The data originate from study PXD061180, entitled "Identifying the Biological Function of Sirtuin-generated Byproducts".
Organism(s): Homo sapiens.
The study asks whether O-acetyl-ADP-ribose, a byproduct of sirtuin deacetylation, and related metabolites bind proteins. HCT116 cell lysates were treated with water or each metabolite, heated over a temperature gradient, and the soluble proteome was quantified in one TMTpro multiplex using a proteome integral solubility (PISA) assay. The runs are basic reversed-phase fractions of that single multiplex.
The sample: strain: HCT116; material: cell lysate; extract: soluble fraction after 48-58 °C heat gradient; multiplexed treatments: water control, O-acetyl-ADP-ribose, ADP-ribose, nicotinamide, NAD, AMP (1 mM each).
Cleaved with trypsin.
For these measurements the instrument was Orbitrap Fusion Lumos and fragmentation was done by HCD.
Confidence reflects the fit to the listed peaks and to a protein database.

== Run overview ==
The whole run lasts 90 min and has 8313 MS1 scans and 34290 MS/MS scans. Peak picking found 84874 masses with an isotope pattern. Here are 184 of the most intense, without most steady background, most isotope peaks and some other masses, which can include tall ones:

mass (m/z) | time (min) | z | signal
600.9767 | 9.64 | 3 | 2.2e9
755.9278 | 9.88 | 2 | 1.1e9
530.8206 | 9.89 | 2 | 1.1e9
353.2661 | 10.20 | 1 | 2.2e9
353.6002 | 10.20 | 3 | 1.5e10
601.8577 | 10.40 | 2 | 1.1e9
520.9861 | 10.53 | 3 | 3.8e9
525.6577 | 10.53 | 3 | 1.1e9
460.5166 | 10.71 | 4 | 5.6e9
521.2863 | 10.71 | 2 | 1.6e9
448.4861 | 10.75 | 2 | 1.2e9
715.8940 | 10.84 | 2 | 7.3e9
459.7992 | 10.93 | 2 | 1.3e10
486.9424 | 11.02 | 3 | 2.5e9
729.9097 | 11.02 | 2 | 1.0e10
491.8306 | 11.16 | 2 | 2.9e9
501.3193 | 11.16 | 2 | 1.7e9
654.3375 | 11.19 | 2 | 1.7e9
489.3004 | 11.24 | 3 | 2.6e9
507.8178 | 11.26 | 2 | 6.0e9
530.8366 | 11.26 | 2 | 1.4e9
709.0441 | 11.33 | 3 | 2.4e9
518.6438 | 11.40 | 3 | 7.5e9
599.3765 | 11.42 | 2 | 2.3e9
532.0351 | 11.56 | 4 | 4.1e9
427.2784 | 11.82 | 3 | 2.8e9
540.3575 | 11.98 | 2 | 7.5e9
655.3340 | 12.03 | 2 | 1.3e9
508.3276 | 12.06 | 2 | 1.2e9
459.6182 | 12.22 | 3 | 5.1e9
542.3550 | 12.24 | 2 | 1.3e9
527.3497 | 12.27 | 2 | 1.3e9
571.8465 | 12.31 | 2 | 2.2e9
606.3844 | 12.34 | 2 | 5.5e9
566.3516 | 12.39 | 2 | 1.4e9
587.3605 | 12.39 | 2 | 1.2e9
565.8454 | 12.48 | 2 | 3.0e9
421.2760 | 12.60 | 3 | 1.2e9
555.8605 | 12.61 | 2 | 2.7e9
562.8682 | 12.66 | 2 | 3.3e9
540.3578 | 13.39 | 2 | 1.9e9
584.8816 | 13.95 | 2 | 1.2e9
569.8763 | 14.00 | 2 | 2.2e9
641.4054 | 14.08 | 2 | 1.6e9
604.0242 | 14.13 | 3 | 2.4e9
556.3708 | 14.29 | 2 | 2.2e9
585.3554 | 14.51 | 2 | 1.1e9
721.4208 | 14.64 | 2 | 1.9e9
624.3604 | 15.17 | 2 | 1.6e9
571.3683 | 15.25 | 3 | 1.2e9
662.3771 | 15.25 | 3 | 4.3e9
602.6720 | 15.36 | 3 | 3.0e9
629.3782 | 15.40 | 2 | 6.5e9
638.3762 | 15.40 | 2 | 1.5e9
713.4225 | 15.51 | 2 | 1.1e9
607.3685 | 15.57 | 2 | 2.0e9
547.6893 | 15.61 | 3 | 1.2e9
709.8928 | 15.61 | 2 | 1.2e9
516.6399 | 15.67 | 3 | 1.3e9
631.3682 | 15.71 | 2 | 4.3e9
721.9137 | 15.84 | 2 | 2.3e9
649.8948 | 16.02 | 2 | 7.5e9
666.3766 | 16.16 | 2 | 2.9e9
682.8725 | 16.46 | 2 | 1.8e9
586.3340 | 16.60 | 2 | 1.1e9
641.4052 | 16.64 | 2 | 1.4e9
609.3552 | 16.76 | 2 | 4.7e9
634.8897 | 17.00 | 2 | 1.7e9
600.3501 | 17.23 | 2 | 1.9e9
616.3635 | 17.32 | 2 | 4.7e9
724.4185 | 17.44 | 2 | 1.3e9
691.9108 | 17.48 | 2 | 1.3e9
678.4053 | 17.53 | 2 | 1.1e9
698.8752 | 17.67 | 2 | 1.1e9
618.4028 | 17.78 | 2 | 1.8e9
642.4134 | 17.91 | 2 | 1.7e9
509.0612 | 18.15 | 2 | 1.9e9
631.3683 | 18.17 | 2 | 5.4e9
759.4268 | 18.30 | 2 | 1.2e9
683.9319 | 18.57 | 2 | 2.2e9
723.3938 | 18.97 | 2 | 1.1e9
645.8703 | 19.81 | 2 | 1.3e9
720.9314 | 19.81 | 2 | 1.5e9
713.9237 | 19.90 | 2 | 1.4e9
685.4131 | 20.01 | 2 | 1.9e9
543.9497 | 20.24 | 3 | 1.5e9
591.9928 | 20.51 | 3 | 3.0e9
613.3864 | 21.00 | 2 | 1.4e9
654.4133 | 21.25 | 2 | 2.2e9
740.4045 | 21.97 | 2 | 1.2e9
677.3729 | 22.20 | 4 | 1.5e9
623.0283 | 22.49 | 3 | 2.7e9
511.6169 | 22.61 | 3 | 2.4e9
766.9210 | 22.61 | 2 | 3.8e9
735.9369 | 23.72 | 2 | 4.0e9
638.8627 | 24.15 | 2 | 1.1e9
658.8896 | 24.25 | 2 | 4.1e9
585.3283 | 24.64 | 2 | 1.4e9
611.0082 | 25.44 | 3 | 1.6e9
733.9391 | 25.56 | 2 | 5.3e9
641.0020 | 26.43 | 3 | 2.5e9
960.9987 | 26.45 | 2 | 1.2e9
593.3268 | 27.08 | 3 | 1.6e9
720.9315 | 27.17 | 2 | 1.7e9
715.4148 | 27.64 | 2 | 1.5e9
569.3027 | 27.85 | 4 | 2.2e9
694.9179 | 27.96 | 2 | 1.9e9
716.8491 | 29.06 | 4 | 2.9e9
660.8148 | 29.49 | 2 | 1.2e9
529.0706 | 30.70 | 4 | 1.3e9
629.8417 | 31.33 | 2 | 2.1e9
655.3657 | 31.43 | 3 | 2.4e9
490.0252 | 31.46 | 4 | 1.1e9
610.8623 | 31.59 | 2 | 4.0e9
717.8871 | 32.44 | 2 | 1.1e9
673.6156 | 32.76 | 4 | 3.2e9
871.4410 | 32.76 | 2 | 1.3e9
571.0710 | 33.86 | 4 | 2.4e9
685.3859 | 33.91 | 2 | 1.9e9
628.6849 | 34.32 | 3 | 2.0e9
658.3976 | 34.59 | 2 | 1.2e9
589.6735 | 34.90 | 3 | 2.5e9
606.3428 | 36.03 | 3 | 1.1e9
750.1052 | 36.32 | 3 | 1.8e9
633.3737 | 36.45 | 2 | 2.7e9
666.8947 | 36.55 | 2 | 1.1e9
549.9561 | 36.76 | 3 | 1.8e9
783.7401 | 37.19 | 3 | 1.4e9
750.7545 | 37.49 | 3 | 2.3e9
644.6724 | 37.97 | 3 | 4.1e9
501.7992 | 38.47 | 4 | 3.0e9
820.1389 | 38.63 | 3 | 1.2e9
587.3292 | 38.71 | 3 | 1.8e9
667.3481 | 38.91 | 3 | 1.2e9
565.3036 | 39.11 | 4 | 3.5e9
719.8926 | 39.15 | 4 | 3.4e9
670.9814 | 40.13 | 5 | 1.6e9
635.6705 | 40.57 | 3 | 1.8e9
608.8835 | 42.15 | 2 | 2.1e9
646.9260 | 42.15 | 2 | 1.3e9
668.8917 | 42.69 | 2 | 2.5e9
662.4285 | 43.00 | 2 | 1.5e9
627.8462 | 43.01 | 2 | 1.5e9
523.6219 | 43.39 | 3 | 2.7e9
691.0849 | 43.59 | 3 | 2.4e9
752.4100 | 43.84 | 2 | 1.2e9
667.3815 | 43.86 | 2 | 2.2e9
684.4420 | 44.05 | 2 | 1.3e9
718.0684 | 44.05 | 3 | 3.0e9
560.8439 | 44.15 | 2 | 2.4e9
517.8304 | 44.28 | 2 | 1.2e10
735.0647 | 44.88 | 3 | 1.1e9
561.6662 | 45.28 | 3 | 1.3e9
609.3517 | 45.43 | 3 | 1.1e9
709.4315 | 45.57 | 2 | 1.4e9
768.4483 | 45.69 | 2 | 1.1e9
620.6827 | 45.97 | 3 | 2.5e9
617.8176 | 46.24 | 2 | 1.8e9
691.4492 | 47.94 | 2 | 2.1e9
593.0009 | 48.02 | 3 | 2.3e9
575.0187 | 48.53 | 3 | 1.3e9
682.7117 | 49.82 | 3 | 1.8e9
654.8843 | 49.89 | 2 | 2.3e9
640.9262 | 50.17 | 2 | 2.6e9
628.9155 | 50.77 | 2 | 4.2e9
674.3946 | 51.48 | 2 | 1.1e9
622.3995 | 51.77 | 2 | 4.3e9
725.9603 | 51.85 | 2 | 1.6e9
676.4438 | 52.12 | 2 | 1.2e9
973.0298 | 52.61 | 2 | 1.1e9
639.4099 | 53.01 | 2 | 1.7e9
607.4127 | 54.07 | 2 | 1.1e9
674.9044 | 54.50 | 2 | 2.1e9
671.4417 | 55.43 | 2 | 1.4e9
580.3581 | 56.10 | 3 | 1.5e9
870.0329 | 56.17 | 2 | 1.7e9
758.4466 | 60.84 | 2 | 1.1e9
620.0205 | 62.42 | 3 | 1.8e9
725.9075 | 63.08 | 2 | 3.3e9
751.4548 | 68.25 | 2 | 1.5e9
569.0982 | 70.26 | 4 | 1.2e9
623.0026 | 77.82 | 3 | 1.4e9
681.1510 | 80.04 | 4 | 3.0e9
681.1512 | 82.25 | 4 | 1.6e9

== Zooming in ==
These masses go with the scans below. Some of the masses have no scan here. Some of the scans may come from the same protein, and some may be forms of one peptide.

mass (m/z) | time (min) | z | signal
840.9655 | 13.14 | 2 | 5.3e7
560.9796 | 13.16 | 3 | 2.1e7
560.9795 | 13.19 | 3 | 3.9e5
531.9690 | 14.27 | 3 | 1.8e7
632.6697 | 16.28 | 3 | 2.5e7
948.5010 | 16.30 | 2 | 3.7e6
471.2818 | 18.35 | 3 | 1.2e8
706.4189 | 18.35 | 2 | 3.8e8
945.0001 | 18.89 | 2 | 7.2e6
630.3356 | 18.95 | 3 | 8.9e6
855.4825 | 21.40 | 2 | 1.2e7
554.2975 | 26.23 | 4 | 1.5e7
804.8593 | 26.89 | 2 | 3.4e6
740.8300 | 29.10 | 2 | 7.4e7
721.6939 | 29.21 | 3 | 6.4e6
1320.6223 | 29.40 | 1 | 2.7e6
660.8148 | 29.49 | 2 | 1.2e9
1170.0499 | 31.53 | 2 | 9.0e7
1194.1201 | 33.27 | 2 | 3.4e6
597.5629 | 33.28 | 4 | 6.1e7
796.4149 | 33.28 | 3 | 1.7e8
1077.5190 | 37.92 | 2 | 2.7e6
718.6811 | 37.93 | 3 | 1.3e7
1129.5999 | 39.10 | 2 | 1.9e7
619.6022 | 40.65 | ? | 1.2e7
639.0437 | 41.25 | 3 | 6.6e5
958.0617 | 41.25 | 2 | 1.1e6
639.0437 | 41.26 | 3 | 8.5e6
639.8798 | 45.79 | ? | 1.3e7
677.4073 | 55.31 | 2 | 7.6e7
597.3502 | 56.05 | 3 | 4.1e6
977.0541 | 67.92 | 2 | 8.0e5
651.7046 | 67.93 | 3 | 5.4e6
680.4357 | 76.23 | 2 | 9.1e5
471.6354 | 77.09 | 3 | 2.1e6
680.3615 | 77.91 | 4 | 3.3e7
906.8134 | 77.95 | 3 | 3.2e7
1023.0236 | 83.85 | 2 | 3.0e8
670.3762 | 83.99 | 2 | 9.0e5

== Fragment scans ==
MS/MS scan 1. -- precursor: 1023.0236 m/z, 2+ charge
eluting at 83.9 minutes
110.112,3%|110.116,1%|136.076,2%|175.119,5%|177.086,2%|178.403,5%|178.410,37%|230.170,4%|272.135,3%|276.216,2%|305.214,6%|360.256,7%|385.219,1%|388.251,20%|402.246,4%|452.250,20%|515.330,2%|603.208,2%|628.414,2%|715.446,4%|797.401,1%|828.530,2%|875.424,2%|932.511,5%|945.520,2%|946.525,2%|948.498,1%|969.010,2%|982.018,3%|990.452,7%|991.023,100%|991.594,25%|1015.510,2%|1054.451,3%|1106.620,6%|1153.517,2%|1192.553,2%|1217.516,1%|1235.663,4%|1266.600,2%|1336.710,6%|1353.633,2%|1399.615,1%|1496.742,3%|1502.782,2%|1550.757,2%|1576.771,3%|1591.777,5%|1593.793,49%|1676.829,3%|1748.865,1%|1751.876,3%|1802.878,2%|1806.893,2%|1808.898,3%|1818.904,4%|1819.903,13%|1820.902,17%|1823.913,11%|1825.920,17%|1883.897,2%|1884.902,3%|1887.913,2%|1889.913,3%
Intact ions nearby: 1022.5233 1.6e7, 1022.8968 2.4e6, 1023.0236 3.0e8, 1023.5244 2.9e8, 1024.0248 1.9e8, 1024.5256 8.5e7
Likeliest peptide: [+304.2071]-M[+15.9949]PC[+57.0215]TEDYLSLILNR
Confidence: 99%
From: Albumin (ALB, P02769, Bos taurus), a common contaminant
Annotation:
136.076: imm Y
175.119: y1
272.135: y2-NH3
305.214: tag ion
385.219: y3-NH3
402.246: y3
452.250: b1
515.330: y4
603.208: int(PC[+57.0215]TED)
628.414: y5
715.446: y6
797.401: y13 2+
828.530: y7
875.424: b5-CH4SO
990.452: b6-CH4SO
991.023: precursor-CH4SO 2+
991.594: y8
1054.451: b6
1106.620: y9
1153.517: b7-CH4SO
1217.516: b7
1235.663: y10
1266.600: b8-CH4SO
1336.710: y11
1353.633: b9-CH4SO
1399.615: b9-H2O
1496.742: y12
1576.771: y13-NH3
1593.793: y13

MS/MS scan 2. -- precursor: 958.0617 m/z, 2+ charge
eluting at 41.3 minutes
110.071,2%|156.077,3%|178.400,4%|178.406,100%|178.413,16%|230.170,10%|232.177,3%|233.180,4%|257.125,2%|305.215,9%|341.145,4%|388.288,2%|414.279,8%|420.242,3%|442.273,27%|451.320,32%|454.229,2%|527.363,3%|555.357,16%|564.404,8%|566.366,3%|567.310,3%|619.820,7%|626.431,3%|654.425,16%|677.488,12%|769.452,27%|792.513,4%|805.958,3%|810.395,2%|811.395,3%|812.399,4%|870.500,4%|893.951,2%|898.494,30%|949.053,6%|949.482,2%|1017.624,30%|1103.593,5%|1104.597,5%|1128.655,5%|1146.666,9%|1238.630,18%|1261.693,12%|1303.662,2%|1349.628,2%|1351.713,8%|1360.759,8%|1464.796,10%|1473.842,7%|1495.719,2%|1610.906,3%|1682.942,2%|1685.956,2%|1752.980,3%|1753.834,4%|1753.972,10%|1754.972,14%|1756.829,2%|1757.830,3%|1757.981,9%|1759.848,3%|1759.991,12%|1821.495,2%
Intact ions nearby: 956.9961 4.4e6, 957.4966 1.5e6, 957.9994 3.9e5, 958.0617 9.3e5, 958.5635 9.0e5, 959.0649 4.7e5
Likeliest peptide: [+304.2071]-HLVDEPQN[+0.9840]LIK[+304.2071]
Confidence: 99%
From: Albumin (ALB, P02769, Bos taurus), a common contaminant
Annotation:
110.071: imm H
305.215: tag ion
341.145: int(PQN[+0.9840])
414.279: a1
442.273: b1
451.320: y1
454.229: int(PQN[+0.9840]L)
527.363: a2
555.357: b2
564.404: y2
567.310: int(PQN[+0.9840]LI)
619.820: b8 2+
626.431: a3
654.425: b3
677.488: y3
769.452: b4
792.513: y4
870.500: a5
898.494: b5
949.053: precursor-H2O 2+
1017.624: y6
1128.655: y7-H2O
1146.666: y7
1238.630: b8
1261.693: y8
1351.713: b9
1360.759: y9
1464.796: b10
1473.842: y10

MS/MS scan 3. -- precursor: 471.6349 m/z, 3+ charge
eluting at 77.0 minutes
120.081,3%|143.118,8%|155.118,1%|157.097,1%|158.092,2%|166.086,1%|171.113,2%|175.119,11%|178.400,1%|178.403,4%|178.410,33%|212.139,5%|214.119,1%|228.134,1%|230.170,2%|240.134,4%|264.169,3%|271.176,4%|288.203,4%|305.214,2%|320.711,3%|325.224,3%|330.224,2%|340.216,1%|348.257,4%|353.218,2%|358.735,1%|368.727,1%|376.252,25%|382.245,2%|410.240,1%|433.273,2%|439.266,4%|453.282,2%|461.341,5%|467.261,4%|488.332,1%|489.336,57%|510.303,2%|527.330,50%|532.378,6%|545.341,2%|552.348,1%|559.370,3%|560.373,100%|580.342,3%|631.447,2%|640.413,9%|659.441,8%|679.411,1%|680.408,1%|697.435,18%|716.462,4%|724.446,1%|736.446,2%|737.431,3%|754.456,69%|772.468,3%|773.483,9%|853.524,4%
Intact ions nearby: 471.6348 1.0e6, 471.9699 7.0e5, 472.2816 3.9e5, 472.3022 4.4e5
Likeliest peptide: [+304.2071]-ALAVGGLGS[-18.0106]IIR
Confidence: 85%
From: Actin-related protein 2/3 complex subunit 5-like protein (ARPC5L, Q9BPX5)
Annotation:
143.118: int(AV-CO)
157.097: int(VG)
158.092: y1-NH3
171.113: int(AV)
175.119: y1
214.119: int(VGG)
228.134: int(AVG)
240.134: int(LGS[-18.0106])
264.169: y5 2+
271.176: y2-NH3
288.203: y2
305.214: tag ion
320.711: y6 2+
340.216: y7-H2O 2+
348.257: a1
353.218: int(LGS[-18.0106]I)
368.727: y8-H2O 2+
376.252: b1
453.282: y4-NH3
461.341: a2
489.336: b2
510.303: y5-NH3
527.330: y5
532.378: a3
560.373: b3
631.447: a4
640.413: y6
659.441: b4
680.408: y7-NH3
697.435: y7
716.462: b5
736.446: y8-H2O
737.431: y8-NH3
754.456: y8
773.483: b6
853.524: y9

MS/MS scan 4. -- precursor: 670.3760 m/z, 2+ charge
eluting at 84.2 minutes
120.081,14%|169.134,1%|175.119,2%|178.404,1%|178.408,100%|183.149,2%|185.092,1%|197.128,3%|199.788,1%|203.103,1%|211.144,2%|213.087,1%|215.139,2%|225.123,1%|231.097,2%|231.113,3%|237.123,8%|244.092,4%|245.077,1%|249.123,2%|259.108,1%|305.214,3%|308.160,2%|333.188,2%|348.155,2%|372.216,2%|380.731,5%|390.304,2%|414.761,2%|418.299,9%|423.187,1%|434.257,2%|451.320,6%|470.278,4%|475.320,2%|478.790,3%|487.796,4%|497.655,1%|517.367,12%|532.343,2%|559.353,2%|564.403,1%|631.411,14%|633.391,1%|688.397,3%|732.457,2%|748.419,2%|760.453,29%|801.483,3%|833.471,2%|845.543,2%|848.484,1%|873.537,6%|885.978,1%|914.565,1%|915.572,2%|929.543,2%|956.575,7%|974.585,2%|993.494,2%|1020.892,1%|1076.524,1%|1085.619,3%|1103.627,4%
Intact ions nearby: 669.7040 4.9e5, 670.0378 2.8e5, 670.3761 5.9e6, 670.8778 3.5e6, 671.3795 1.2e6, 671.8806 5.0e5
Likeliest peptide: [+304.2071]-LVNELTEFA
Confidence: 99%
From: Albumin (ALB, P02769, Bos taurus), a common contaminant
Annotation:
120.081: imm F
237.123: y2
305.214: tag ion
348.155: y3-H2O
390.304: a1
418.299: b1
517.367: b2
631.411: b3
732.457: a4
760.453: b4
845.543: a5
873.537: b5
956.575: b6-H2O
974.585: b6
1085.619: b7-H2O
1103.627: b7

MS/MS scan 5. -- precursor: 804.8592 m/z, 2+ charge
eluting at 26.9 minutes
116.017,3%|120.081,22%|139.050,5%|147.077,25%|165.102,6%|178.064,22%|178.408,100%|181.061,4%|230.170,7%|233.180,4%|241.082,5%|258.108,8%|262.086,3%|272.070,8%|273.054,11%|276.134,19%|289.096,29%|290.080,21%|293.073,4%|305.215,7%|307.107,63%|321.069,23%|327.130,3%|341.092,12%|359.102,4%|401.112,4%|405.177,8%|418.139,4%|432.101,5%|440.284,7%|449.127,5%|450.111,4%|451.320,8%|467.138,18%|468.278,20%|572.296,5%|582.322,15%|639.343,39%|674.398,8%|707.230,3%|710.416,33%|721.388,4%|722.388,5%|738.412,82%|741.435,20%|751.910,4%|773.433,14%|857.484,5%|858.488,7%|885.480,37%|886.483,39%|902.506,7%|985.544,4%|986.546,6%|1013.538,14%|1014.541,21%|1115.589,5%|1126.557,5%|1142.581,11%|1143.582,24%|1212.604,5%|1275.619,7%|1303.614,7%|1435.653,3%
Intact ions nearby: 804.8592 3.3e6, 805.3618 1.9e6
Likeliest peptide: [+304.2071]-YNGVFQEC[+57.0215]C[+57.0215]Q
Confidence: 99%
From: Albumin (ALB, P02769, Bos taurus), a common contaminant
Annotation:
120.081: imm F
147.077: y1
258.108: int(QE)
276.134: int(FQ)
289.096: y2-H2O
290.080: y2-NH3
293.073: int(C[+57.0215]C[+57.0215]-CO)
305.215: tag ion
307.107: y2
321.069: int(C[+57.0215]C[+57.0215])
405.177: int(FQE)
418.139: int(QEC[+57.0215])
440.284: a1
449.127: y3-H2O
450.111: y3-NH3
467.138: y3
468.278: b1
582.322: b2
639.343: b3
710.416: a4
721.388: b4-NH3
738.412: b4
857.484: a5
885.480: b5
886.483: b5 13C
985.544: a6
1013.538: b6
1142.581: b7

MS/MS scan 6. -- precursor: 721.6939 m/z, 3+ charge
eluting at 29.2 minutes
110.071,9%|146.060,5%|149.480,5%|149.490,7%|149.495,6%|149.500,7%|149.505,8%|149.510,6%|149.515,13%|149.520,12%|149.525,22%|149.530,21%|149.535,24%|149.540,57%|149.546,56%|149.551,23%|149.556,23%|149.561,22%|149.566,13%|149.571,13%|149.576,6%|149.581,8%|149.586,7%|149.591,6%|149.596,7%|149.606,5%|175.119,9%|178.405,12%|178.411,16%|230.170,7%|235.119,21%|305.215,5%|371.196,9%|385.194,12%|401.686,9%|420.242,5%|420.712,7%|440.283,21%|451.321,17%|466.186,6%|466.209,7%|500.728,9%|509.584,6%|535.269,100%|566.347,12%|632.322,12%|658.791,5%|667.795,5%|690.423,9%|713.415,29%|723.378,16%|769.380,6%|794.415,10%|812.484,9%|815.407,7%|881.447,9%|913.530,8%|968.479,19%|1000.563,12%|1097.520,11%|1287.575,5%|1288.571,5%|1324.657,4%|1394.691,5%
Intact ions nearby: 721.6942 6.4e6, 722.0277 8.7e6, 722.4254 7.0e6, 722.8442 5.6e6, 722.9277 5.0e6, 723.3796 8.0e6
Likeliest peptide: [+304.2071]-DDPHAC[+57.0215]YSTVFDK[+304.2071]
Confidence: 99%
From: Albumin (ALB, P02769, Bos taurus), a common contaminant
Annotation:
110.071: imm H
305.215: tag ion
385.194: b4 2+
420.242: b1
420.712: b5 2+
451.321: y1
466.186: int(PHAC[+57.0215])
500.728: b6 2+
535.269: b2
566.347: y2
632.322: b3
713.415: y3
769.380: b4
812.484: y4
913.530: y5
1000.563: y6
1394.691: y9

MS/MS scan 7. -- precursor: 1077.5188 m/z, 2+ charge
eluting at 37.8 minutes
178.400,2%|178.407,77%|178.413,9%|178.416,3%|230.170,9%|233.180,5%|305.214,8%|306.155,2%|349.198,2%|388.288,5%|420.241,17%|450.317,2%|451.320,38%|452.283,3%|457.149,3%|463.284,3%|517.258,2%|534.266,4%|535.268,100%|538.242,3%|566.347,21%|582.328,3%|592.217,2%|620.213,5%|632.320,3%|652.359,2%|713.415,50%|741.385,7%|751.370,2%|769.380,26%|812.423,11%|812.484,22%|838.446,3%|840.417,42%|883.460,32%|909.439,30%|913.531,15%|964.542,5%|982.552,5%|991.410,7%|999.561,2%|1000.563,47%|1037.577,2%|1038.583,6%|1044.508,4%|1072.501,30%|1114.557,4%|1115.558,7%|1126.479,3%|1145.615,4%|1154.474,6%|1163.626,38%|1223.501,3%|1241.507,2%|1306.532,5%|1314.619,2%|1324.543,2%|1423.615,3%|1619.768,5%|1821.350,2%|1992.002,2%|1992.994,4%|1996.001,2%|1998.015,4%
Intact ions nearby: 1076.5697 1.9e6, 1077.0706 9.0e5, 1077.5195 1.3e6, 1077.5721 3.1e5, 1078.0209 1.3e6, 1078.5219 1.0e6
Against scan 6, this peptide measures about 9.04 Da lighter. Shared peaks include scan 6's b3, b4, y1, y2, y3, y4, y5 and y6.
Likeliest peptide: [+304.2071]-DDPHAC[+47.9847]YSTVFDK[+304.2071]
Confidence: 90%
From: Albumin (ALB, P02769, Bos taurus), a common contaminant
Annotation:
305.214: tag ion
306.155: int(PHA)
420.241: b1
451.320: y1
457.149: int(PHAC[+47.9847])
517.258: b2-H2O
535.268: b2
566.347: y2
620.213: int(PHAC[+47.9847]Y)
632.320: b3
713.415: y3
741.385: a4
751.370: b4-H2O
769.380: b4
812.423: a5
812.484: y4
840.417: b5
913.531: y5
982.552: y6-H2O
991.410: b6
1000.563: y6
1126.479: a7
1145.615: y7-H2O
1154.474: b7
1163.626: y7
1223.501: b8-H2O
1241.507: b8
1314.619: y8
1324.543: b9-H2O
1423.615: b10-H2O
1619.768: y11

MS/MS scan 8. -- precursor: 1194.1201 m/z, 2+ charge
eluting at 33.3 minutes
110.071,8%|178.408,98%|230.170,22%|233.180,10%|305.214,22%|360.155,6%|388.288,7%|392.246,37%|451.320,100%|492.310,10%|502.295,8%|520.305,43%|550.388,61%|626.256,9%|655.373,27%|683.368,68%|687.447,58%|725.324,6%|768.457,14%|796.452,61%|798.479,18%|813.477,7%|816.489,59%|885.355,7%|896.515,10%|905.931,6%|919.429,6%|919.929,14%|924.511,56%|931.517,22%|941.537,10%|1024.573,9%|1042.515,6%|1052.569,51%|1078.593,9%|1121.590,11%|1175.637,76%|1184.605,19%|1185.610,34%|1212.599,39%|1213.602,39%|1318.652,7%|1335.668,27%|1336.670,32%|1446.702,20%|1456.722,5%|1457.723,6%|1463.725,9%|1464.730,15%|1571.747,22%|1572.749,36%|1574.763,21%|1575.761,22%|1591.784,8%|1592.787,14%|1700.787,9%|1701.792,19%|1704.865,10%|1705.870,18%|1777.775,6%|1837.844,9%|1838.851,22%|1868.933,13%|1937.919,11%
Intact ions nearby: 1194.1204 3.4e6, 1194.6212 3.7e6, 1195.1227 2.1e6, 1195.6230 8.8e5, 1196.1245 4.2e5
Likeliest peptide: [+304.2071]-SQYLQQC[+57.0215]PFDEHVK[+304.2071]
Confidence: 99%
From: Albumin (ALB, P02769, Bos taurus), a common contaminant
Annotation:
110.071: imm H
305.214: tag ion
360.155: int(PFD)
392.246: b1
451.320: y1
492.310: a2
502.295: b2-H2O
520.305: b2
550.388: y2
626.256: int(PFDEH)
655.373: a3
683.368: b3
687.447: y3
725.324: int(PFDEHV)
768.457: a4
796.452: b4
798.479: y4-H2O
816.489: y4
896.515: a5
919.429: b12 2+
924.511: b5
931.517: y5
1024.573: a6
1052.569: b6
1078.593: y6
1175.637: y7
1184.605: a7
1185.610: precursor-NH3 2+
1212.599: b7
1213.602: b7 13C
1318.652: y8-NH3
1335.668: y8
1336.670: y8 13C
1446.702: y9-NH3
1456.722: b9
1457.723: b9 13C
1463.725: y9
1464.730: y9 13C
1571.747: b10
1572.749: b10 13C
1574.763: y10-NH3
1575.761: y10-NH3 13C
1591.784: y10
1592.787: y10 13C
1700.787: b11
1704.865: y11
1705.870: y11 13C
1837.844: b12

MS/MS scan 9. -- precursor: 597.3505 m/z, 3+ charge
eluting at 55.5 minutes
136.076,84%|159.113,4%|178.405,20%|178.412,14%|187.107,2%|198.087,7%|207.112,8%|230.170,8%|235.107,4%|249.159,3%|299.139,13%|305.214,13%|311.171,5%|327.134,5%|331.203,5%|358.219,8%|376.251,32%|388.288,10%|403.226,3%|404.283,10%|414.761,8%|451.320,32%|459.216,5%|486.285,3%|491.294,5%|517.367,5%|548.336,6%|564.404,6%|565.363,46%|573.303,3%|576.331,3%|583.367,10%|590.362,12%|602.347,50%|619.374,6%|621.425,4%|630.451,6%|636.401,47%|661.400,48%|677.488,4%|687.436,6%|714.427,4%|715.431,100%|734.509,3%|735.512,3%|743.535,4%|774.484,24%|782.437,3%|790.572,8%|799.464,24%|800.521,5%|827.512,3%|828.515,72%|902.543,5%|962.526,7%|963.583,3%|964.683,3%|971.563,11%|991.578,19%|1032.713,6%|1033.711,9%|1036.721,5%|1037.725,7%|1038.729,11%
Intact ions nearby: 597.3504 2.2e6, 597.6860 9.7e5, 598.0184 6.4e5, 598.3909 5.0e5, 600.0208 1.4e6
Likeliest peptide: [+304.2071]-APELLYYANK[+304.2071]
Confidence: 99%
From: Albumin (ALB, P02769, Bos taurus), a common contaminant
Annotation:
136.076: imm Y
207.112: int(YA-CO)
235.107: int(YA)
299.139: int(YY-CO)
305.214: tag ion
327.134: int(YY)
376.251: b1
451.320: y1
548.336: y2-NH3
565.363: y2
602.347: b3
619.374: y3-NH3
636.401: y3
687.436: a4
715.431: b4
782.437: y4-NH3
799.464: y4
800.521: a5
828.515: b5
962.526: y5
963.583: a6
991.578: b6

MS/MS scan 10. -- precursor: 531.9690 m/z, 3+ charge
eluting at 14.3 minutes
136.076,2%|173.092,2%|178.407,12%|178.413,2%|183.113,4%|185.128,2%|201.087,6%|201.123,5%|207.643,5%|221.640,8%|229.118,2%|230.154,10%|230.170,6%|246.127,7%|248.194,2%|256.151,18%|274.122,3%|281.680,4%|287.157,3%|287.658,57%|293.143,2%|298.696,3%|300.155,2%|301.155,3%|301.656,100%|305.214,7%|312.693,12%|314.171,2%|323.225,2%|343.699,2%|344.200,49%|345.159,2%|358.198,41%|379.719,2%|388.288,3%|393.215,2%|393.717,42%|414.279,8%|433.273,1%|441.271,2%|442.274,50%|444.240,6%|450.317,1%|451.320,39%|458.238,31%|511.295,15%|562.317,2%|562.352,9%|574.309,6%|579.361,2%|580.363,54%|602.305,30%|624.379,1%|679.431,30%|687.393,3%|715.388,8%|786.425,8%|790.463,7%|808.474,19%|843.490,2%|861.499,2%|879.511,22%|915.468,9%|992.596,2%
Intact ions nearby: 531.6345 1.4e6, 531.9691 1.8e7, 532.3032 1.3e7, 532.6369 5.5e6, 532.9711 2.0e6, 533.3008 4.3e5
Likeliest peptide: [+304.2071]-HC[+57.0215]IAEVEK[+304.2071]
Confidence: 99%
From: Albumin (ALB, P02769, Bos taurus), a common contaminant
Annotation:
173.092: int(AE-CO)
185.128: int(IA)
201.087: int(AE)
201.123: int(EV-CO)
221.640: b1 2+
229.118: int(EV)
246.127: int(C[+57.0215]I-CO)
274.122: int(C[+57.0215]I)
281.680: y2-H2O 2+
300.155: int(AEV)
301.656: b2 2+
305.214: tag ion
314.171: int(IAE)
345.159: int(C[+57.0215]IA)
358.198: b3 2+
393.717: b4 2+
414.279: a1
442.274: b1
451.320: y1
458.238: b5 2+
562.352: y2-H2O
574.309: a2
580.363: y2
602.305: b2
679.431: y3
687.393: a3
715.388: b3
786.425: b4
790.463: y4-H2O
808.474: y4
861.499: y5-H2O
879.511: y5
915.468: b5
992.596: y6

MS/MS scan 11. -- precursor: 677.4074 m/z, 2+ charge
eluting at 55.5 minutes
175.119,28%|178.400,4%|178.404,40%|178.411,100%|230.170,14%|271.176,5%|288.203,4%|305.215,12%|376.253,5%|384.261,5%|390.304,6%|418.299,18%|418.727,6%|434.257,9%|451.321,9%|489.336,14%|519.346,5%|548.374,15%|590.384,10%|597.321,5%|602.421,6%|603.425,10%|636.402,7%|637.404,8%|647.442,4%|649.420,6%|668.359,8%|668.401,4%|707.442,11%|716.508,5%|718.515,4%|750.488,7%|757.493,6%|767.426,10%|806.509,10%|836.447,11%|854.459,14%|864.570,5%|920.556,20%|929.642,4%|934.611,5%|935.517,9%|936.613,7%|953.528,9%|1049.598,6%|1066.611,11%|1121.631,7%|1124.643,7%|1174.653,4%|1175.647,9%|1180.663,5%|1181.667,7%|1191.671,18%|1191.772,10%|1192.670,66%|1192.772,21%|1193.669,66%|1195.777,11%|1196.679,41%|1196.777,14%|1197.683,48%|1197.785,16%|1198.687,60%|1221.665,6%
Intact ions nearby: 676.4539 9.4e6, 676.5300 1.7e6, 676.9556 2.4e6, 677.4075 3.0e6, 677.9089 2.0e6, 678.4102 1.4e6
Likeliest peptide: [+304.2071]-EYAVSVLLR
Confidence: 99%
From: Albumin (ALB, P02769, Bos taurus), a common contaminant
Annotation:
175.119: y1
271.176: y2-NH3
288.203: y2
305.215: tag ion
384.261: y3-NH3
434.257: b1
597.321: b2
668.359: b3
668.401: precursor-H2O 2+
757.493: y7
767.426: b4
836.447: b5-H2O
854.459: b5
920.556: y8
935.517: b6-H2O
953.528: b6
1066.611: b7

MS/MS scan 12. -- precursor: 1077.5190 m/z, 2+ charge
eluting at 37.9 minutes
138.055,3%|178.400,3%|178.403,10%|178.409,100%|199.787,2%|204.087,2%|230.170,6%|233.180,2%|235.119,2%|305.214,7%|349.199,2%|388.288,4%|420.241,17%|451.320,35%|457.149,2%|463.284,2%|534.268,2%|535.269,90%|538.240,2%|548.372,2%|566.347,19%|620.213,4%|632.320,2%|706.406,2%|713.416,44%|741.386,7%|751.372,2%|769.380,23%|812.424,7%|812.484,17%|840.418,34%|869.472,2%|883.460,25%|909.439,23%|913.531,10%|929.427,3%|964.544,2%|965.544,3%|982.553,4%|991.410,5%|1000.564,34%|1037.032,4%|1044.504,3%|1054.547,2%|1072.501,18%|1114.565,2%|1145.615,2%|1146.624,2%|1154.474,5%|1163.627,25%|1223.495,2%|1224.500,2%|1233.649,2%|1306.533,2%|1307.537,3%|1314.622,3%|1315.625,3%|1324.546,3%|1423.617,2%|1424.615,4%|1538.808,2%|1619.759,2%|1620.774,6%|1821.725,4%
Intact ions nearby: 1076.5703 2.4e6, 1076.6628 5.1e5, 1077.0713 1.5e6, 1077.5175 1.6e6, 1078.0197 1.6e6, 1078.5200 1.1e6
The same precursor as scan 7 and at about the same time. The peaks in common include that scan's y2, y3, y4, y5, y6, y7, y8 and y11.
Likeliest peptide: [+304.2071]-DDPHAC[+47.9847]YSTVFDK[+304.2071]
Confidence: 90%
From: Albumin (ALB, P02769, Bos taurus), a common contaminant
Annotation:
235.119: int(PH)
305.214: tag ion
420.241: b1
451.320: y1
457.149: int(PHAC[+47.9847])
535.269: b2
566.347: y2
620.213: int(PHAC[+47.9847]Y)
632.320: b3
713.416: y3
741.386: a4
751.372: b4-H2O
769.380: b4
812.424: a5
812.484: y4
840.418: b5
913.531: y5
982.553: y6-H2O
991.410: b6
1000.564: y6
1145.615: y7-H2O
1146.624: y7-H2O 13C
1154.474: b7
1163.627: y7
1223.495: b8-H2O
1224.500: b8-H2O 13C
1314.622: y8
1315.625: y8 13C
1324.546: b9-H2O
1423.617: b10-H2O
1619.759: y11

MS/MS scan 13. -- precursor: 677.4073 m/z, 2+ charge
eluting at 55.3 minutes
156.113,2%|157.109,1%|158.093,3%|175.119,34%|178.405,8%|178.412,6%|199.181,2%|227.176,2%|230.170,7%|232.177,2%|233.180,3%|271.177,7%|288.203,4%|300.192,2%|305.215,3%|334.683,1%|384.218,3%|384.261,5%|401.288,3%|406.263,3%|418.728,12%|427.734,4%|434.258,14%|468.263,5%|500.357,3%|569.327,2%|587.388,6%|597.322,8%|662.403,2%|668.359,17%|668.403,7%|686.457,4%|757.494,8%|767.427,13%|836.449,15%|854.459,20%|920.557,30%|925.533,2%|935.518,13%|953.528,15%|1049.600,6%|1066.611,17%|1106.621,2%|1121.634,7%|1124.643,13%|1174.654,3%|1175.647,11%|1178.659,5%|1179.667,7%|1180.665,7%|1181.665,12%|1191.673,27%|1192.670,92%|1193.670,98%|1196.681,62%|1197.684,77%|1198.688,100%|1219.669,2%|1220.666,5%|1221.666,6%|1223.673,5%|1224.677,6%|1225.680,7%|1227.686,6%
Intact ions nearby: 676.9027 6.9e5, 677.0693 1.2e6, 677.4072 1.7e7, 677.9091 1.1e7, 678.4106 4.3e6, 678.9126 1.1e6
The same precursor as scan 11 and at about the same time. Shared peaks include that scan's b4, b5, b6, b7, y1, y2, y7 and y8.
Likeliest peptide: [+304.2071]-EYAVSVLLR
Confidence: 99%
From: Albumin (ALB, P02769, Bos taurus), a common contaminant
Annotation:
157.109: y1-H2O
158.093: y1-NH3
175.119: y1
271.177: y2-NH3
288.203: y2
300.192: int(SVL)
305.215: tag ion
384.261: y3-NH3
401.288: y3
406.263: a1
434.258: b1
500.357: y4
569.327: a2
587.388: y5
597.322: b2
668.359: b3
668.403: precursor-H2O 2+
686.457: y6
757.494: y7
767.427: b4
836.449: b5-H2O
854.459: b5
920.557: y8
925.533: a6
935.518: b6-H2O
953.528: b6
1066.611: b7

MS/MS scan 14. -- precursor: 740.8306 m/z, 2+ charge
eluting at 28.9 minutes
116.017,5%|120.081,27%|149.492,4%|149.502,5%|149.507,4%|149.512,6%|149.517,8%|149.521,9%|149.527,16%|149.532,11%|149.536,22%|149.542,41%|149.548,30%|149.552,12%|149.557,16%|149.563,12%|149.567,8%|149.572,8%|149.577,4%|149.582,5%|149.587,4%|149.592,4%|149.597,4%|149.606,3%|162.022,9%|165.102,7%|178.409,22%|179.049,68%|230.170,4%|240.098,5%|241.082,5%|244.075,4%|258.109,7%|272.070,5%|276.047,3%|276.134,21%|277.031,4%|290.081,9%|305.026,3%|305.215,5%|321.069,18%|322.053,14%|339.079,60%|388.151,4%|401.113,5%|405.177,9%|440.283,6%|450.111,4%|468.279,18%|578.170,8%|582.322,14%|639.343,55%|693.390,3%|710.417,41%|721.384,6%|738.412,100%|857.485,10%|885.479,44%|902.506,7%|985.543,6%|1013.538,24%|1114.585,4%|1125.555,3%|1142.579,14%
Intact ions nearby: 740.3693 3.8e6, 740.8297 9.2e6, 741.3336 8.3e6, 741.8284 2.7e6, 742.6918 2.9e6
Compared with scan 5, this peptide measures about 128.06 Da lighter. Recurring here: scan 5's b1, b2, b3, b4, b5, b6 and b7. Moved by the same mass: scan 5's y2 to 179.049 (y1 here), y3 to 339.079 (y2 here).
Likeliest peptide: [+304.2071]-YNGVFQEC[+57.0215]C[+57.0215]
Confidence: 99%
From: Albumin (ALB, P02769, Bos taurus), a common contaminant
Annotation:
120.081: imm F
179.049: y1
240.098: int(QE-H2O)
258.109: int(QE)
272.070: int(EC[+57.0215]-H2O)
276.134: int(FQ)
290.081: int(EC[+57.0215])
305.215: tag ion
321.069: y2-H2O
339.079: y2
405.177: int(FQE)
440.283: a1
450.111: y3-H2O
468.279: b1
578.170: y4-H2O
582.322: b2
639.343: b3
710.417: a4
721.384: b4-NH3
738.412: b4
857.485: a5
885.479: b5
985.543: a6
1013.538: b6
1114.585: a7
1125.555: b7-NH3
1142.579: b7

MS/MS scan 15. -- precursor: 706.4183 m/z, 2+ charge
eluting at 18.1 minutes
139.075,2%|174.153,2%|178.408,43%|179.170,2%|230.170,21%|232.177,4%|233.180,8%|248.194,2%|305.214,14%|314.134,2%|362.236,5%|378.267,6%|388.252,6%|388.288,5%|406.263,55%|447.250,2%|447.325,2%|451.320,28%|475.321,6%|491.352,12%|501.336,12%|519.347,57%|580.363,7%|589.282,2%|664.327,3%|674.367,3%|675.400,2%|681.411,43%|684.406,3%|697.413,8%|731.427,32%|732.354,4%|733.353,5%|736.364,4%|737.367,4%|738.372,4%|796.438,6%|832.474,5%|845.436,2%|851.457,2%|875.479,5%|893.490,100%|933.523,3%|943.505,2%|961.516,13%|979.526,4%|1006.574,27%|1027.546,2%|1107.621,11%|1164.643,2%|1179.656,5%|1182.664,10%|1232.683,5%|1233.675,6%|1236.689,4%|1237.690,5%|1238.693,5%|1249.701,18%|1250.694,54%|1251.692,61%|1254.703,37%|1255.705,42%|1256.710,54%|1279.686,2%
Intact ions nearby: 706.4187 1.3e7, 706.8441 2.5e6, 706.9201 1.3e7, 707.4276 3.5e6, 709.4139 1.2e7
Likeliest peptide: [+304.2071]-TLPDTEK[+304.2071]
Confidence: 99%
From: Albumin (ALB, P02769, Bos taurus), a common contaminant
Annotation:
305.214: tag ion
314.134: int(PDT)
378.267: a1
406.263: b1
447.250: y5 2+
451.320: y1
491.352: a2
501.336: b2-H2O
519.347: b2
580.363: y2
681.411: y3
697.413: precursor-H2O 2+
731.427: b4
796.438: y4
832.474: b5
875.479: y5-H2O
893.490: y5
933.523: a6
943.505: b6-H2O
961.516: b6
1006.574: y6

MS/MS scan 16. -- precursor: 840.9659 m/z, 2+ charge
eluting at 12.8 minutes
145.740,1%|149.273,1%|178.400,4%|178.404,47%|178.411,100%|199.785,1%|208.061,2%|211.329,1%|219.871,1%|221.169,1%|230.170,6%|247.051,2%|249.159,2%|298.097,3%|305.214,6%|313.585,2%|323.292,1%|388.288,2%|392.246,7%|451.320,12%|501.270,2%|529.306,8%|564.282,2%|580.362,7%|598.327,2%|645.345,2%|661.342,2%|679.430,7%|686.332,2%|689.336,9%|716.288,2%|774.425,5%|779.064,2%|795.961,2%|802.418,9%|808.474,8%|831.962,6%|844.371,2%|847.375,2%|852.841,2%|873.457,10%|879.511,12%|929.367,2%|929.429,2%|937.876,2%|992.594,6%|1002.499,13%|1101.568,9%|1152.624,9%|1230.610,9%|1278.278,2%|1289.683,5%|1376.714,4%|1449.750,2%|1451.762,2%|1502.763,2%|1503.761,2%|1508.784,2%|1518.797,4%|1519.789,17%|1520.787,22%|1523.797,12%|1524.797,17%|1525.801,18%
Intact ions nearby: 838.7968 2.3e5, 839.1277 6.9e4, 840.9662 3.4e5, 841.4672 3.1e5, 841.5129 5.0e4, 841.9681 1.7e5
Compared with scan 10, the neutral mass is about 87.03 Da heavier. Shared peaks include that scan's y1, y2, y3, y4, y5 and y6. Shifted by that mass: that scan's b1 to 529.306 (b2 here), b2 to 689.336 (b3 here), b3 to 802.418 (b4 here), b4 to 873.457 (b5 here), b5 to 1002.499 (b6 here).
Likeliest peptide: [+304.2071]-SHC[+57.0215]IAEVEK[+304.2071]
Confidence: 99%
From: Albumin (ALB, P02769, Bos taurus), a common contaminant
Annotation:
305.214: tag ion
392.246: b1
451.320: y1
529.306: b2
580.362: y2
645.345: y8 2+
661.342: a3
679.430: y3
689.336: b3
774.425: a4
802.418: b4
808.474: y4
831.962: precursor-H2O 2+
873.457: b5
879.511: y5
992.594: y6
1002.499: b6
1101.568: b7
1152.624: y7
1230.610: b8
1289.683: y8

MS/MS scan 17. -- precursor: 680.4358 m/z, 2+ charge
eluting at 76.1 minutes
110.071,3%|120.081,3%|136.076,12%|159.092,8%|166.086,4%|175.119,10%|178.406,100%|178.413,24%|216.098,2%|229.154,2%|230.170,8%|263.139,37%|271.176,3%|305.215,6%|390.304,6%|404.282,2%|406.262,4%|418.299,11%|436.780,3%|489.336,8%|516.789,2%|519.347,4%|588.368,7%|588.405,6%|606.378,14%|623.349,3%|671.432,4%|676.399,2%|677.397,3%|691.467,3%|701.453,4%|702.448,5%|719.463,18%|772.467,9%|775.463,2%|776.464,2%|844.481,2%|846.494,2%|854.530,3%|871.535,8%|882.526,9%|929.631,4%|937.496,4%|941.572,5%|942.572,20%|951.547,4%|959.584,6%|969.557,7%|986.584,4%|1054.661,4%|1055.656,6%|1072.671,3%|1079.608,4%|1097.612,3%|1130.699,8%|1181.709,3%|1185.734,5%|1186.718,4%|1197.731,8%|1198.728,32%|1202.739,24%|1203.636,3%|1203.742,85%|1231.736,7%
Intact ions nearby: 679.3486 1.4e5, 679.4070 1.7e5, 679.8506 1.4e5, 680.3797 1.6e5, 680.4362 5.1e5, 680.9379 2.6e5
Likeliest peptide: [+304.2071]-LAVGGLGSIIR
Confidence: 99%
From: Actin-related protein 2/3 complex subunit 5-like protein (ARPC5L, Q9BPX5)
Annotation:
175.119: y1
271.176: y2-NH3
305.215: tag ion
390.304: a1
418.299: b1
489.336: b2
588.405: b3
671.432: precursor-H2O 2+
702.448: b5
772.467: y8
871.535: y9
941.572: b8-H2O
942.572: y10
959.584: b8
1054.661: b9-H2O
1072.671: b9

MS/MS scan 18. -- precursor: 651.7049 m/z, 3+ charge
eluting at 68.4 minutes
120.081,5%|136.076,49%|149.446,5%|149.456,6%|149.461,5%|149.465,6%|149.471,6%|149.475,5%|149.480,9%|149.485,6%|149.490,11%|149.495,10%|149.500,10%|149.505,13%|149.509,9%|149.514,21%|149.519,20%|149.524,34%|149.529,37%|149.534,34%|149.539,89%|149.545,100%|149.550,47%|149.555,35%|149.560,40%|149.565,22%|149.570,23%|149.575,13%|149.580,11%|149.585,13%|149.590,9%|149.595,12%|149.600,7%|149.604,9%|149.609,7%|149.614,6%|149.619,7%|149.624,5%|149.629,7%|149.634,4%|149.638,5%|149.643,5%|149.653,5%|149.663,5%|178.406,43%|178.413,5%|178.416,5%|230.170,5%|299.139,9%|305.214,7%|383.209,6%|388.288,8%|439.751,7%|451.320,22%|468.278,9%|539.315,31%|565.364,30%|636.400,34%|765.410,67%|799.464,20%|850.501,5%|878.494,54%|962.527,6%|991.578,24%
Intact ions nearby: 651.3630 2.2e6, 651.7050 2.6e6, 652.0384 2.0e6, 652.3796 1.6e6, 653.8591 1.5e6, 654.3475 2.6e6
Relative to scan 9, the neutral mass is about 163.06 Da heavier. Recurring here: scan 9's y1, y2, y3, y4 and y5. Shifted by that mass: that scan's b1 to 539.315 (b2 here), b3 to 765.410 (b4 here), b4 to 878.494 (b5 here), b5 to 991.578 (b6 here).
Likeliest peptide: [+304.2071]-YAPELLYYANK[+304.2071]
Confidence: 99%
From: Albumin (ALB, P02769, Bos taurus), a common contaminant
Annotation:
136.076: imm Y
305.214: tag ion
451.320: y1
468.278: b1
539.315: b2
565.364: y2
636.400: y3
765.410: b4
799.464: y4
850.501: a5
878.494: b5
962.527: y5
991.578: b6

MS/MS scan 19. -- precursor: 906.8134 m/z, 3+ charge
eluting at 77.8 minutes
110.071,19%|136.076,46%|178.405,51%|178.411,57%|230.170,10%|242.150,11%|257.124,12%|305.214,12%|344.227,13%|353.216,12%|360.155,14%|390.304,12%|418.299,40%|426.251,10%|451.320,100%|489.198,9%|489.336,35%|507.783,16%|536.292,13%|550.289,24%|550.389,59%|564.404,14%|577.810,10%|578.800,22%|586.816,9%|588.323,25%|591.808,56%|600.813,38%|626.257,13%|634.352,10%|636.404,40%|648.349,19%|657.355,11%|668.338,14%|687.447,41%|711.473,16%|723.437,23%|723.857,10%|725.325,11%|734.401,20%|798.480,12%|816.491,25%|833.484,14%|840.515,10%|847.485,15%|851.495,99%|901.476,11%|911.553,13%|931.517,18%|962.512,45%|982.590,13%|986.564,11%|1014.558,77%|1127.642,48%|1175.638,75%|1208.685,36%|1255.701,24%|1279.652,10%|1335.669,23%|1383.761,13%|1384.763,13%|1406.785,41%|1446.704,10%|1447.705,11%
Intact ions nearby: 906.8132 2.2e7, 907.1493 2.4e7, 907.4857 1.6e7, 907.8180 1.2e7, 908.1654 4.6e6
Compared with scan 8, the neutral mass is about 331.19 Da heavier. Shared peaks include that scan's y1, y2, y3, y4, y5, y7 and y8. Moved by the same mass: scan 8's b1 to 723.437 (b4 here), b2 to 851.495 (b5 here), b3 to 1014.558 (b6 here), b4 to 1127.642 (b7 here), b5 to 1255.701 (b8 here).
Likeliest peptide: [+304.2071]-IAFSQYLQQC[+57.0215]PFDEHVK[+304.2071]
Confidence: 99%
From: Albumin (ALB, P02769, Bos taurus), a common contaminant
Annotation:
110.071: imm H
136.076: imm Y
242.150: int(LQ)
257.124: int(QQ)
305.214: tag ion
344.227: y3 2+
360.155: int(PFD)
390.304: a1
418.299: b1
451.320: y1
489.198: int(PFDE)
489.336: b2
550.389: y2
588.323: y7 2+
626.257: int(PFDEH)
636.404: b3
668.338: y8 2+
687.447: y3
723.437: b4
723.857: y9-NH3 2+
725.325: int(PFDEHV)
798.480: y4-H2O
816.491: y4
833.484: b5-H2O
851.495: b5
931.517: y5
986.564: a6
1014.558: b6
1127.642: b7
1175.638: y7
1255.701: b8
1335.669: y8
1383.761: b9
1384.763: b9 13C
1446.704: y9-NH3
1447.705: y9-NH3 13C

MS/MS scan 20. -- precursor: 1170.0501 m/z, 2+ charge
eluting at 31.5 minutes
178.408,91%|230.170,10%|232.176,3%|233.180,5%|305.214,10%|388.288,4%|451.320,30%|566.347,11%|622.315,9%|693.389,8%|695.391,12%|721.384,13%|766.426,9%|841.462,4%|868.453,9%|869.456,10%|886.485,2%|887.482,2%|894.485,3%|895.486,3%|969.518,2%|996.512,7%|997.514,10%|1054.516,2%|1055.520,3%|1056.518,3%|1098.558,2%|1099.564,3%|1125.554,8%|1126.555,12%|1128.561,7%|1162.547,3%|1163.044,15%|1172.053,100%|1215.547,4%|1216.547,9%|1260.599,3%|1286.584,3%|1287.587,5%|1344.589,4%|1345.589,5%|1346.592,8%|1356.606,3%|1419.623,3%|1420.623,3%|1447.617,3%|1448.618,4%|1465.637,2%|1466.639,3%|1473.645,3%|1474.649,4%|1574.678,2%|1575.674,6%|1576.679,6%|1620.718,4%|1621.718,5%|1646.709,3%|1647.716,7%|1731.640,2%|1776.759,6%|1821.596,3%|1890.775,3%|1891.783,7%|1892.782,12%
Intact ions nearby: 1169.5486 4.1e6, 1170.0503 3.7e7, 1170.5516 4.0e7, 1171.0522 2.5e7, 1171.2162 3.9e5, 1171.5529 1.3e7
Likeliest peptide: [+304.2071]-YN[-17.0265]GVFQEC[+57.0215]C[+57.0215]QAEDK[+304.2071]
Confidence: 70%
From: Albumin (ALB, P02769, Bos taurus), a common contaminant, if the peptide is right
Annotation:
305.214: tag ion
451.320: y1
566.347: y2
622.315: b3
693.389: a4
695.391: y3
721.384: b4
766.426: y4
868.453: b5
869.456: b5 13C
894.485: y5
996.512: b6
1054.516: y6
1055.520: y6 13C
1056.518: y6 13C2
1125.554: b7

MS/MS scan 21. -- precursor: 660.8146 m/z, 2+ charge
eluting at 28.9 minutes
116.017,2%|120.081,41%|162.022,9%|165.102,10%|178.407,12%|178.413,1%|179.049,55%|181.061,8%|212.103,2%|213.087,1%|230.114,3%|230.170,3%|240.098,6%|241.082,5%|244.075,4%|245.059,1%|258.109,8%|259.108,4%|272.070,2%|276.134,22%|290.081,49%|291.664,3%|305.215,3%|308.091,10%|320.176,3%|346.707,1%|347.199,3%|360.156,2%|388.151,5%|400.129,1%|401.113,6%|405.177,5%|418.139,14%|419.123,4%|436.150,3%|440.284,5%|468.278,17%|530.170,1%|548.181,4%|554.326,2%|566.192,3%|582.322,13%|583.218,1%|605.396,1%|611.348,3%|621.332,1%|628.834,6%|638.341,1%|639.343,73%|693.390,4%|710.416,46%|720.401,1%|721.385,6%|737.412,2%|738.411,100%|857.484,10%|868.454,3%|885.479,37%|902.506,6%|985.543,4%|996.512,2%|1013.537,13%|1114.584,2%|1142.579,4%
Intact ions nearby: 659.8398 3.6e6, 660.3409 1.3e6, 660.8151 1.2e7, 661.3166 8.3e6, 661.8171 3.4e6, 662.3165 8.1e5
Against scan 14, this peptide measures about 160.03 Da lighter. The peaks in common include that scan's b1, b2, b3, b4, b5, b6, b7 and y1.
Likeliest peptide: [+304.2071]-YNGVFQEC[+57.0215]
Confidence: 99%
From: Albumin (ALB, P02769, Bos taurus), a common contaminant
Annotation:
120.081: imm F
179.049: y1
230.114: int(QE-CO)
240.098: int(QE-H2O)
258.109: int(QE)
276.134: int(FQ)
290.081: y2-H2O
305.215: tag ion
308.091: y2
405.177: int(FQE)
418.139: y3-H2O
419.123: y3-NH3
436.150: y3
440.284: a1
468.278: b1
554.326: a2
566.192: y4-NH3
582.322: b2
583.218: y4
611.348: a3
621.332: b3-H2O
639.343: b3
710.416: a4
720.401: b4-H2O
721.385: b4-NH3
738.411: b4
857.484: a5
868.454: b5-NH3
885.479: b5
985.543: a6
996.512: b6-NH3
1013.537: b6
1114.584: a7
1142.579: b7

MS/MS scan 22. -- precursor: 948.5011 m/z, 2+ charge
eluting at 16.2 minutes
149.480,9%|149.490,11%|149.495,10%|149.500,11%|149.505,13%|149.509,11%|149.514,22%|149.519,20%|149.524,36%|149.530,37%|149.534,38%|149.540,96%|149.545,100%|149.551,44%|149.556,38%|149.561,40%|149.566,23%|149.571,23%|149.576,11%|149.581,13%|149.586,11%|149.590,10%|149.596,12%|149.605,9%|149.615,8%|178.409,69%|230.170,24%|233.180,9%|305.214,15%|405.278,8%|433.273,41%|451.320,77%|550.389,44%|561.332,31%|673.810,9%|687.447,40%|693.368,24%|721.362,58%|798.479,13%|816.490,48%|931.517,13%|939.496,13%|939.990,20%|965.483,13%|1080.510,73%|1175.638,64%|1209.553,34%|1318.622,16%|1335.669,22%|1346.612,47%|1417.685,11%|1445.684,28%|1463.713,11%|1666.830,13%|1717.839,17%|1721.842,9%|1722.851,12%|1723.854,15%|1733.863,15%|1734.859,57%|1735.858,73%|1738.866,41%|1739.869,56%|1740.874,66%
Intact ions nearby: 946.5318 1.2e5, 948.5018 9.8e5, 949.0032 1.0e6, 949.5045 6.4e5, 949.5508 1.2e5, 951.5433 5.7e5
Compared with scan 8, the neutral mass is about 491.24 Da lighter. Shared peaks include scan 8's y1, y2, y3, y4, y5, y7 and y8. Moved by the same mass: scan 8's b5 to 433.273 (b1 here), b6 to 561.332 (b2 here), b7 to 721.362 (b3 here), b9 to 965.483 (b5 here), b10 to 1080.510 (b6 here).
Likeliest peptide: [+304.2071]-QQC[+57.0215]PFDEHVK[+304.2071]
Confidence: 99%
From: Albumin (ALB, P02769, Bos taurus), a common contaminant
Annotation:
305.214: tag ion
405.278: a1
433.273: b1
451.320: y1
550.389: y2
561.332: b2
673.810: b8 2+
687.447: y3
693.368: a3
721.362: b3
798.479: y4-H2O
816.490: y4
931.517: y5
939.496: precursor-H2O 2+
939.990: precursor-NH3 2+
965.483: b5
1080.510: b6
1175.638: y7
1209.553: b7
1318.622: a8
1335.669: y8
1346.612: b8
1417.685: a9
1445.684: b9

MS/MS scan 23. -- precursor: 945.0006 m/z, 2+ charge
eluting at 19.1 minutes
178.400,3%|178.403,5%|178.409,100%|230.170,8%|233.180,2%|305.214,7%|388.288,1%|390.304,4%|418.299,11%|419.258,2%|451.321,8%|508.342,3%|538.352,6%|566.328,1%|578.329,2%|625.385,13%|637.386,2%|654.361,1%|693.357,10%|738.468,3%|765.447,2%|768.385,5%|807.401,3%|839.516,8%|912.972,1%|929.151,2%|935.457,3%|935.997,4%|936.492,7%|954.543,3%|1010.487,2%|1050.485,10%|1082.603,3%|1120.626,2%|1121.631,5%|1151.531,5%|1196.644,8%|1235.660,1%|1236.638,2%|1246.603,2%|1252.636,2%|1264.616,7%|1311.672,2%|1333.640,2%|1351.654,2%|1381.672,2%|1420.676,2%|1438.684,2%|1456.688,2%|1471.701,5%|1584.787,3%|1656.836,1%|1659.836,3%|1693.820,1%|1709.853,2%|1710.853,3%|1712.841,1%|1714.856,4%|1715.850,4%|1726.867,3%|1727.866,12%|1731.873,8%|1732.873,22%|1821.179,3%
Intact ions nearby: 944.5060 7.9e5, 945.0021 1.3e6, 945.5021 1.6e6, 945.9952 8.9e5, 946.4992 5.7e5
Likeliest peptide: [+304.2071]-IC[+57.0215]DNQDTISSK[+304.2071]
Confidence: 99%
From: Albumin (ALB, P02769, Bos taurus), a common contaminant
Annotation:
305.214: tag ion
390.304: a1
418.299: b1
451.321: y1
538.352: y2
578.329: b2
625.385: y3
693.357: b3
738.468: y4
807.401: b4
839.516: y5
935.457: b5
935.997: precursor-H2O 2+
936.492: precursor-NH3 2+
954.543: y6
1050.485: b6
1082.603: y7
1151.531: b7
1196.644: y8
1246.603: b8-H2O
1264.616: b8
1311.672: y9
1333.640: b9-H2O
1351.654: b9
1420.676: b10-H2O
1438.684: b10
1471.701: y10

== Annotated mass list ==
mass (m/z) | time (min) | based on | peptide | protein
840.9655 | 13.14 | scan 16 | [+304.2071]-SHC[+57.0215]IAEVEK[+304.2071] | ALB of Bos taurus, a contaminant
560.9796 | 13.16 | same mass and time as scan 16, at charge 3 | [+304.2071]-SHC[+57.0215]IAEVEK[+304.2071] | ALB of Bos taurus, a contaminant
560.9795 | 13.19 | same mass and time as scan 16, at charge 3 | [+304.2071]-SHC[+57.0215]IAEVEK[+304.2071] | ALB of Bos taurus, a contaminant
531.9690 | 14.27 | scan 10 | [+304.2071]-HC[+57.0215]IAEVEK[+304.2071] | ALB of Bos taurus, a contaminant
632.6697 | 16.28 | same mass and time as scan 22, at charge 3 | [+304.2071]-QQC[+57.0215]PFDEHVK[+304.2071] | ALB of Bos taurus, a contaminant
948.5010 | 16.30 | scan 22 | [+304.2071]-QQC[+57.0215]PFDEHVK[+304.2071] | ALB of Bos taurus, a contaminant
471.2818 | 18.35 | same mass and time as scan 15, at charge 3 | [+304.2071]-TLPDTEK[+304.2071] | ALB of Bos taurus, a contaminant
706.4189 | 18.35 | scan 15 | [+304.2071]-TLPDTEK[+304.2071] | ALB of Bos taurus, a contaminant
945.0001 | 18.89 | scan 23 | [+304.2071]-IC[+57.0215]DNQDTISSK[+304.2071] | ALB of Bos taurus, a contaminant
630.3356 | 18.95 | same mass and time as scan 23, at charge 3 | [+304.2071]-IC[+57.0215]DNQDTISSK[+304.2071] | ALB of Bos taurus, a contaminant
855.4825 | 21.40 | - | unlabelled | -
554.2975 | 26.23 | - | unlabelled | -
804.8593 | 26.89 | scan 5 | [+304.2071]-YNGVFQEC[+57.0215]C[+57.0215]Q | ALB of Bos taurus, a contaminant
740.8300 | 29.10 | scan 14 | [+304.2071]-YNGVFQEC[+57.0215]C[+57.0215] | ALB of Bos taurus, a contaminant
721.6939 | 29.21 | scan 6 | [+304.2071]-DDPHAC[+57.0215]YSTVFDK[+304.2071] | ALB of Bos taurus, a contaminant
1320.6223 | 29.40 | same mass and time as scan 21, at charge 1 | [+304.2071]-YNGVFQEC[+57.0215] | ALB of Bos taurus, a contaminant
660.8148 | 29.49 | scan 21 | [+304.2071]-YNGVFQEC[+57.0215] | ALB of Bos taurus, a contaminant
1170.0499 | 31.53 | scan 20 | [+304.2071]-YN[-17.0265]GVFQEC[+57.0215]C[+57.0215]QAEDK[+304.2071] (uncertain) | ALB of Bos taurus, a contaminant, if the peptide is right
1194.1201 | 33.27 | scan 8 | [+304.2071]-SQYLQQC[+57.0215]PFDEHVK[+304.2071] | ALB of Bos taurus, a contaminant
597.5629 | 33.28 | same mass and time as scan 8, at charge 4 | [+304.2071]-SQYLQQC[+57.0215]PFDEHVK[+304.2071] | ALB of Bos taurus, a contaminant
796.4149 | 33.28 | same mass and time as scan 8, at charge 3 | [+304.2071]-SQYLQQC[+57.0215]PFDEHVK[+304.2071] | ALB of Bos taurus, a contaminant
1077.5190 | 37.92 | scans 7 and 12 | [+304.2071]-DDPHAC[+47.9847]YSTVFDK[+304.2071] | ALB of Bos taurus, a contaminant
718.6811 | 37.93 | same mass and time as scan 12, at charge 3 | [+304.2071]-DDPHAC[+47.9847]YSTVFDK[+304.2071] | ALB of Bos taurus, a contaminant
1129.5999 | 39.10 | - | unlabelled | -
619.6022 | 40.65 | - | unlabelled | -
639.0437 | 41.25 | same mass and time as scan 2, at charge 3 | [+304.2071]-HLVDEPQN[+0.9840]LIK[+304.2071] | ALB of Bos taurus, a contaminant
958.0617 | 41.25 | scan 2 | [+304.2071]-HLVDEPQN[+0.9840]LIK[+304.2071] | ALB of Bos taurus, a contaminant
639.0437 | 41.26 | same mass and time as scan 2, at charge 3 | [+304.2071]-HLVDEPQN[+0.9840]LIK[+304.2071] | ALB of Bos taurus, a contaminant
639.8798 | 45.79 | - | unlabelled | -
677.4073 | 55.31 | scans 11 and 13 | [+304.2071]-EYAVSVLLR | ALB of Bos taurus, a contaminant
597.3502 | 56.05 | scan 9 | [+304.2071]-APELLYYANK[+304.2071] | ALB of Bos taurus, a contaminant
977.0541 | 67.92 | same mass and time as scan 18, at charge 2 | [+304.2071]-YAPELLYYANK[+304.2071] | ALB of Bos taurus, a contaminant
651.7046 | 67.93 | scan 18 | [+304.2071]-YAPELLYYANK[+304.2071] | ALB of Bos taurus, a contaminant
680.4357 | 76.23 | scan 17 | [+304.2071]-LAVGGLGSIIR | ARPC5L
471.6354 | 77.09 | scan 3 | [+304.2071]-ALAVGGLGS[-18.0106]IIR | ARPC5L
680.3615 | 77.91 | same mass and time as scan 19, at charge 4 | [+304.2071]-IAFSQYLQQC[+57.0215]PFDEHVK[+304.2071] | ALB of Bos taurus, a contaminant
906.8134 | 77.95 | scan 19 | [+304.2071]-IAFSQYLQQC[+57.0215]PFDEHVK[+304.2071] | ALB of Bos taurus, a contaminant
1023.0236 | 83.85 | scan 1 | [+304.2071]-M[+15.9949]PC[+57.0215]TEDYLSLILNR | ALB of Bos taurus, a contaminant
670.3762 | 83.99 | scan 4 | [+304.2071]-LVNELTEFA | ALB of Bos taurus, a contaminant

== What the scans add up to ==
- Scans 1, 2, 4, 5, 6, 7, 8, 9, 10, 11, 12, 13, 14, 15, 16, 18, 19, 21, 22 and 23: 17 peptides of Albumin (ALB, P02769, Bos taurus), a common contaminant. These scans cover residues 49-74, 173-193, 287-297, 310-318, 363-371, 387-399, 402-412, 469-482 and 538-544 of its 607 residues. Scan 20 may belong here too.
- Scans 3 and 17: 2 peptides of Actin-related protein 2/3 complex subunit 5-like protein (ARPC5L, Q9BPX5). These scans cover residues 134-145 of its 153 residues.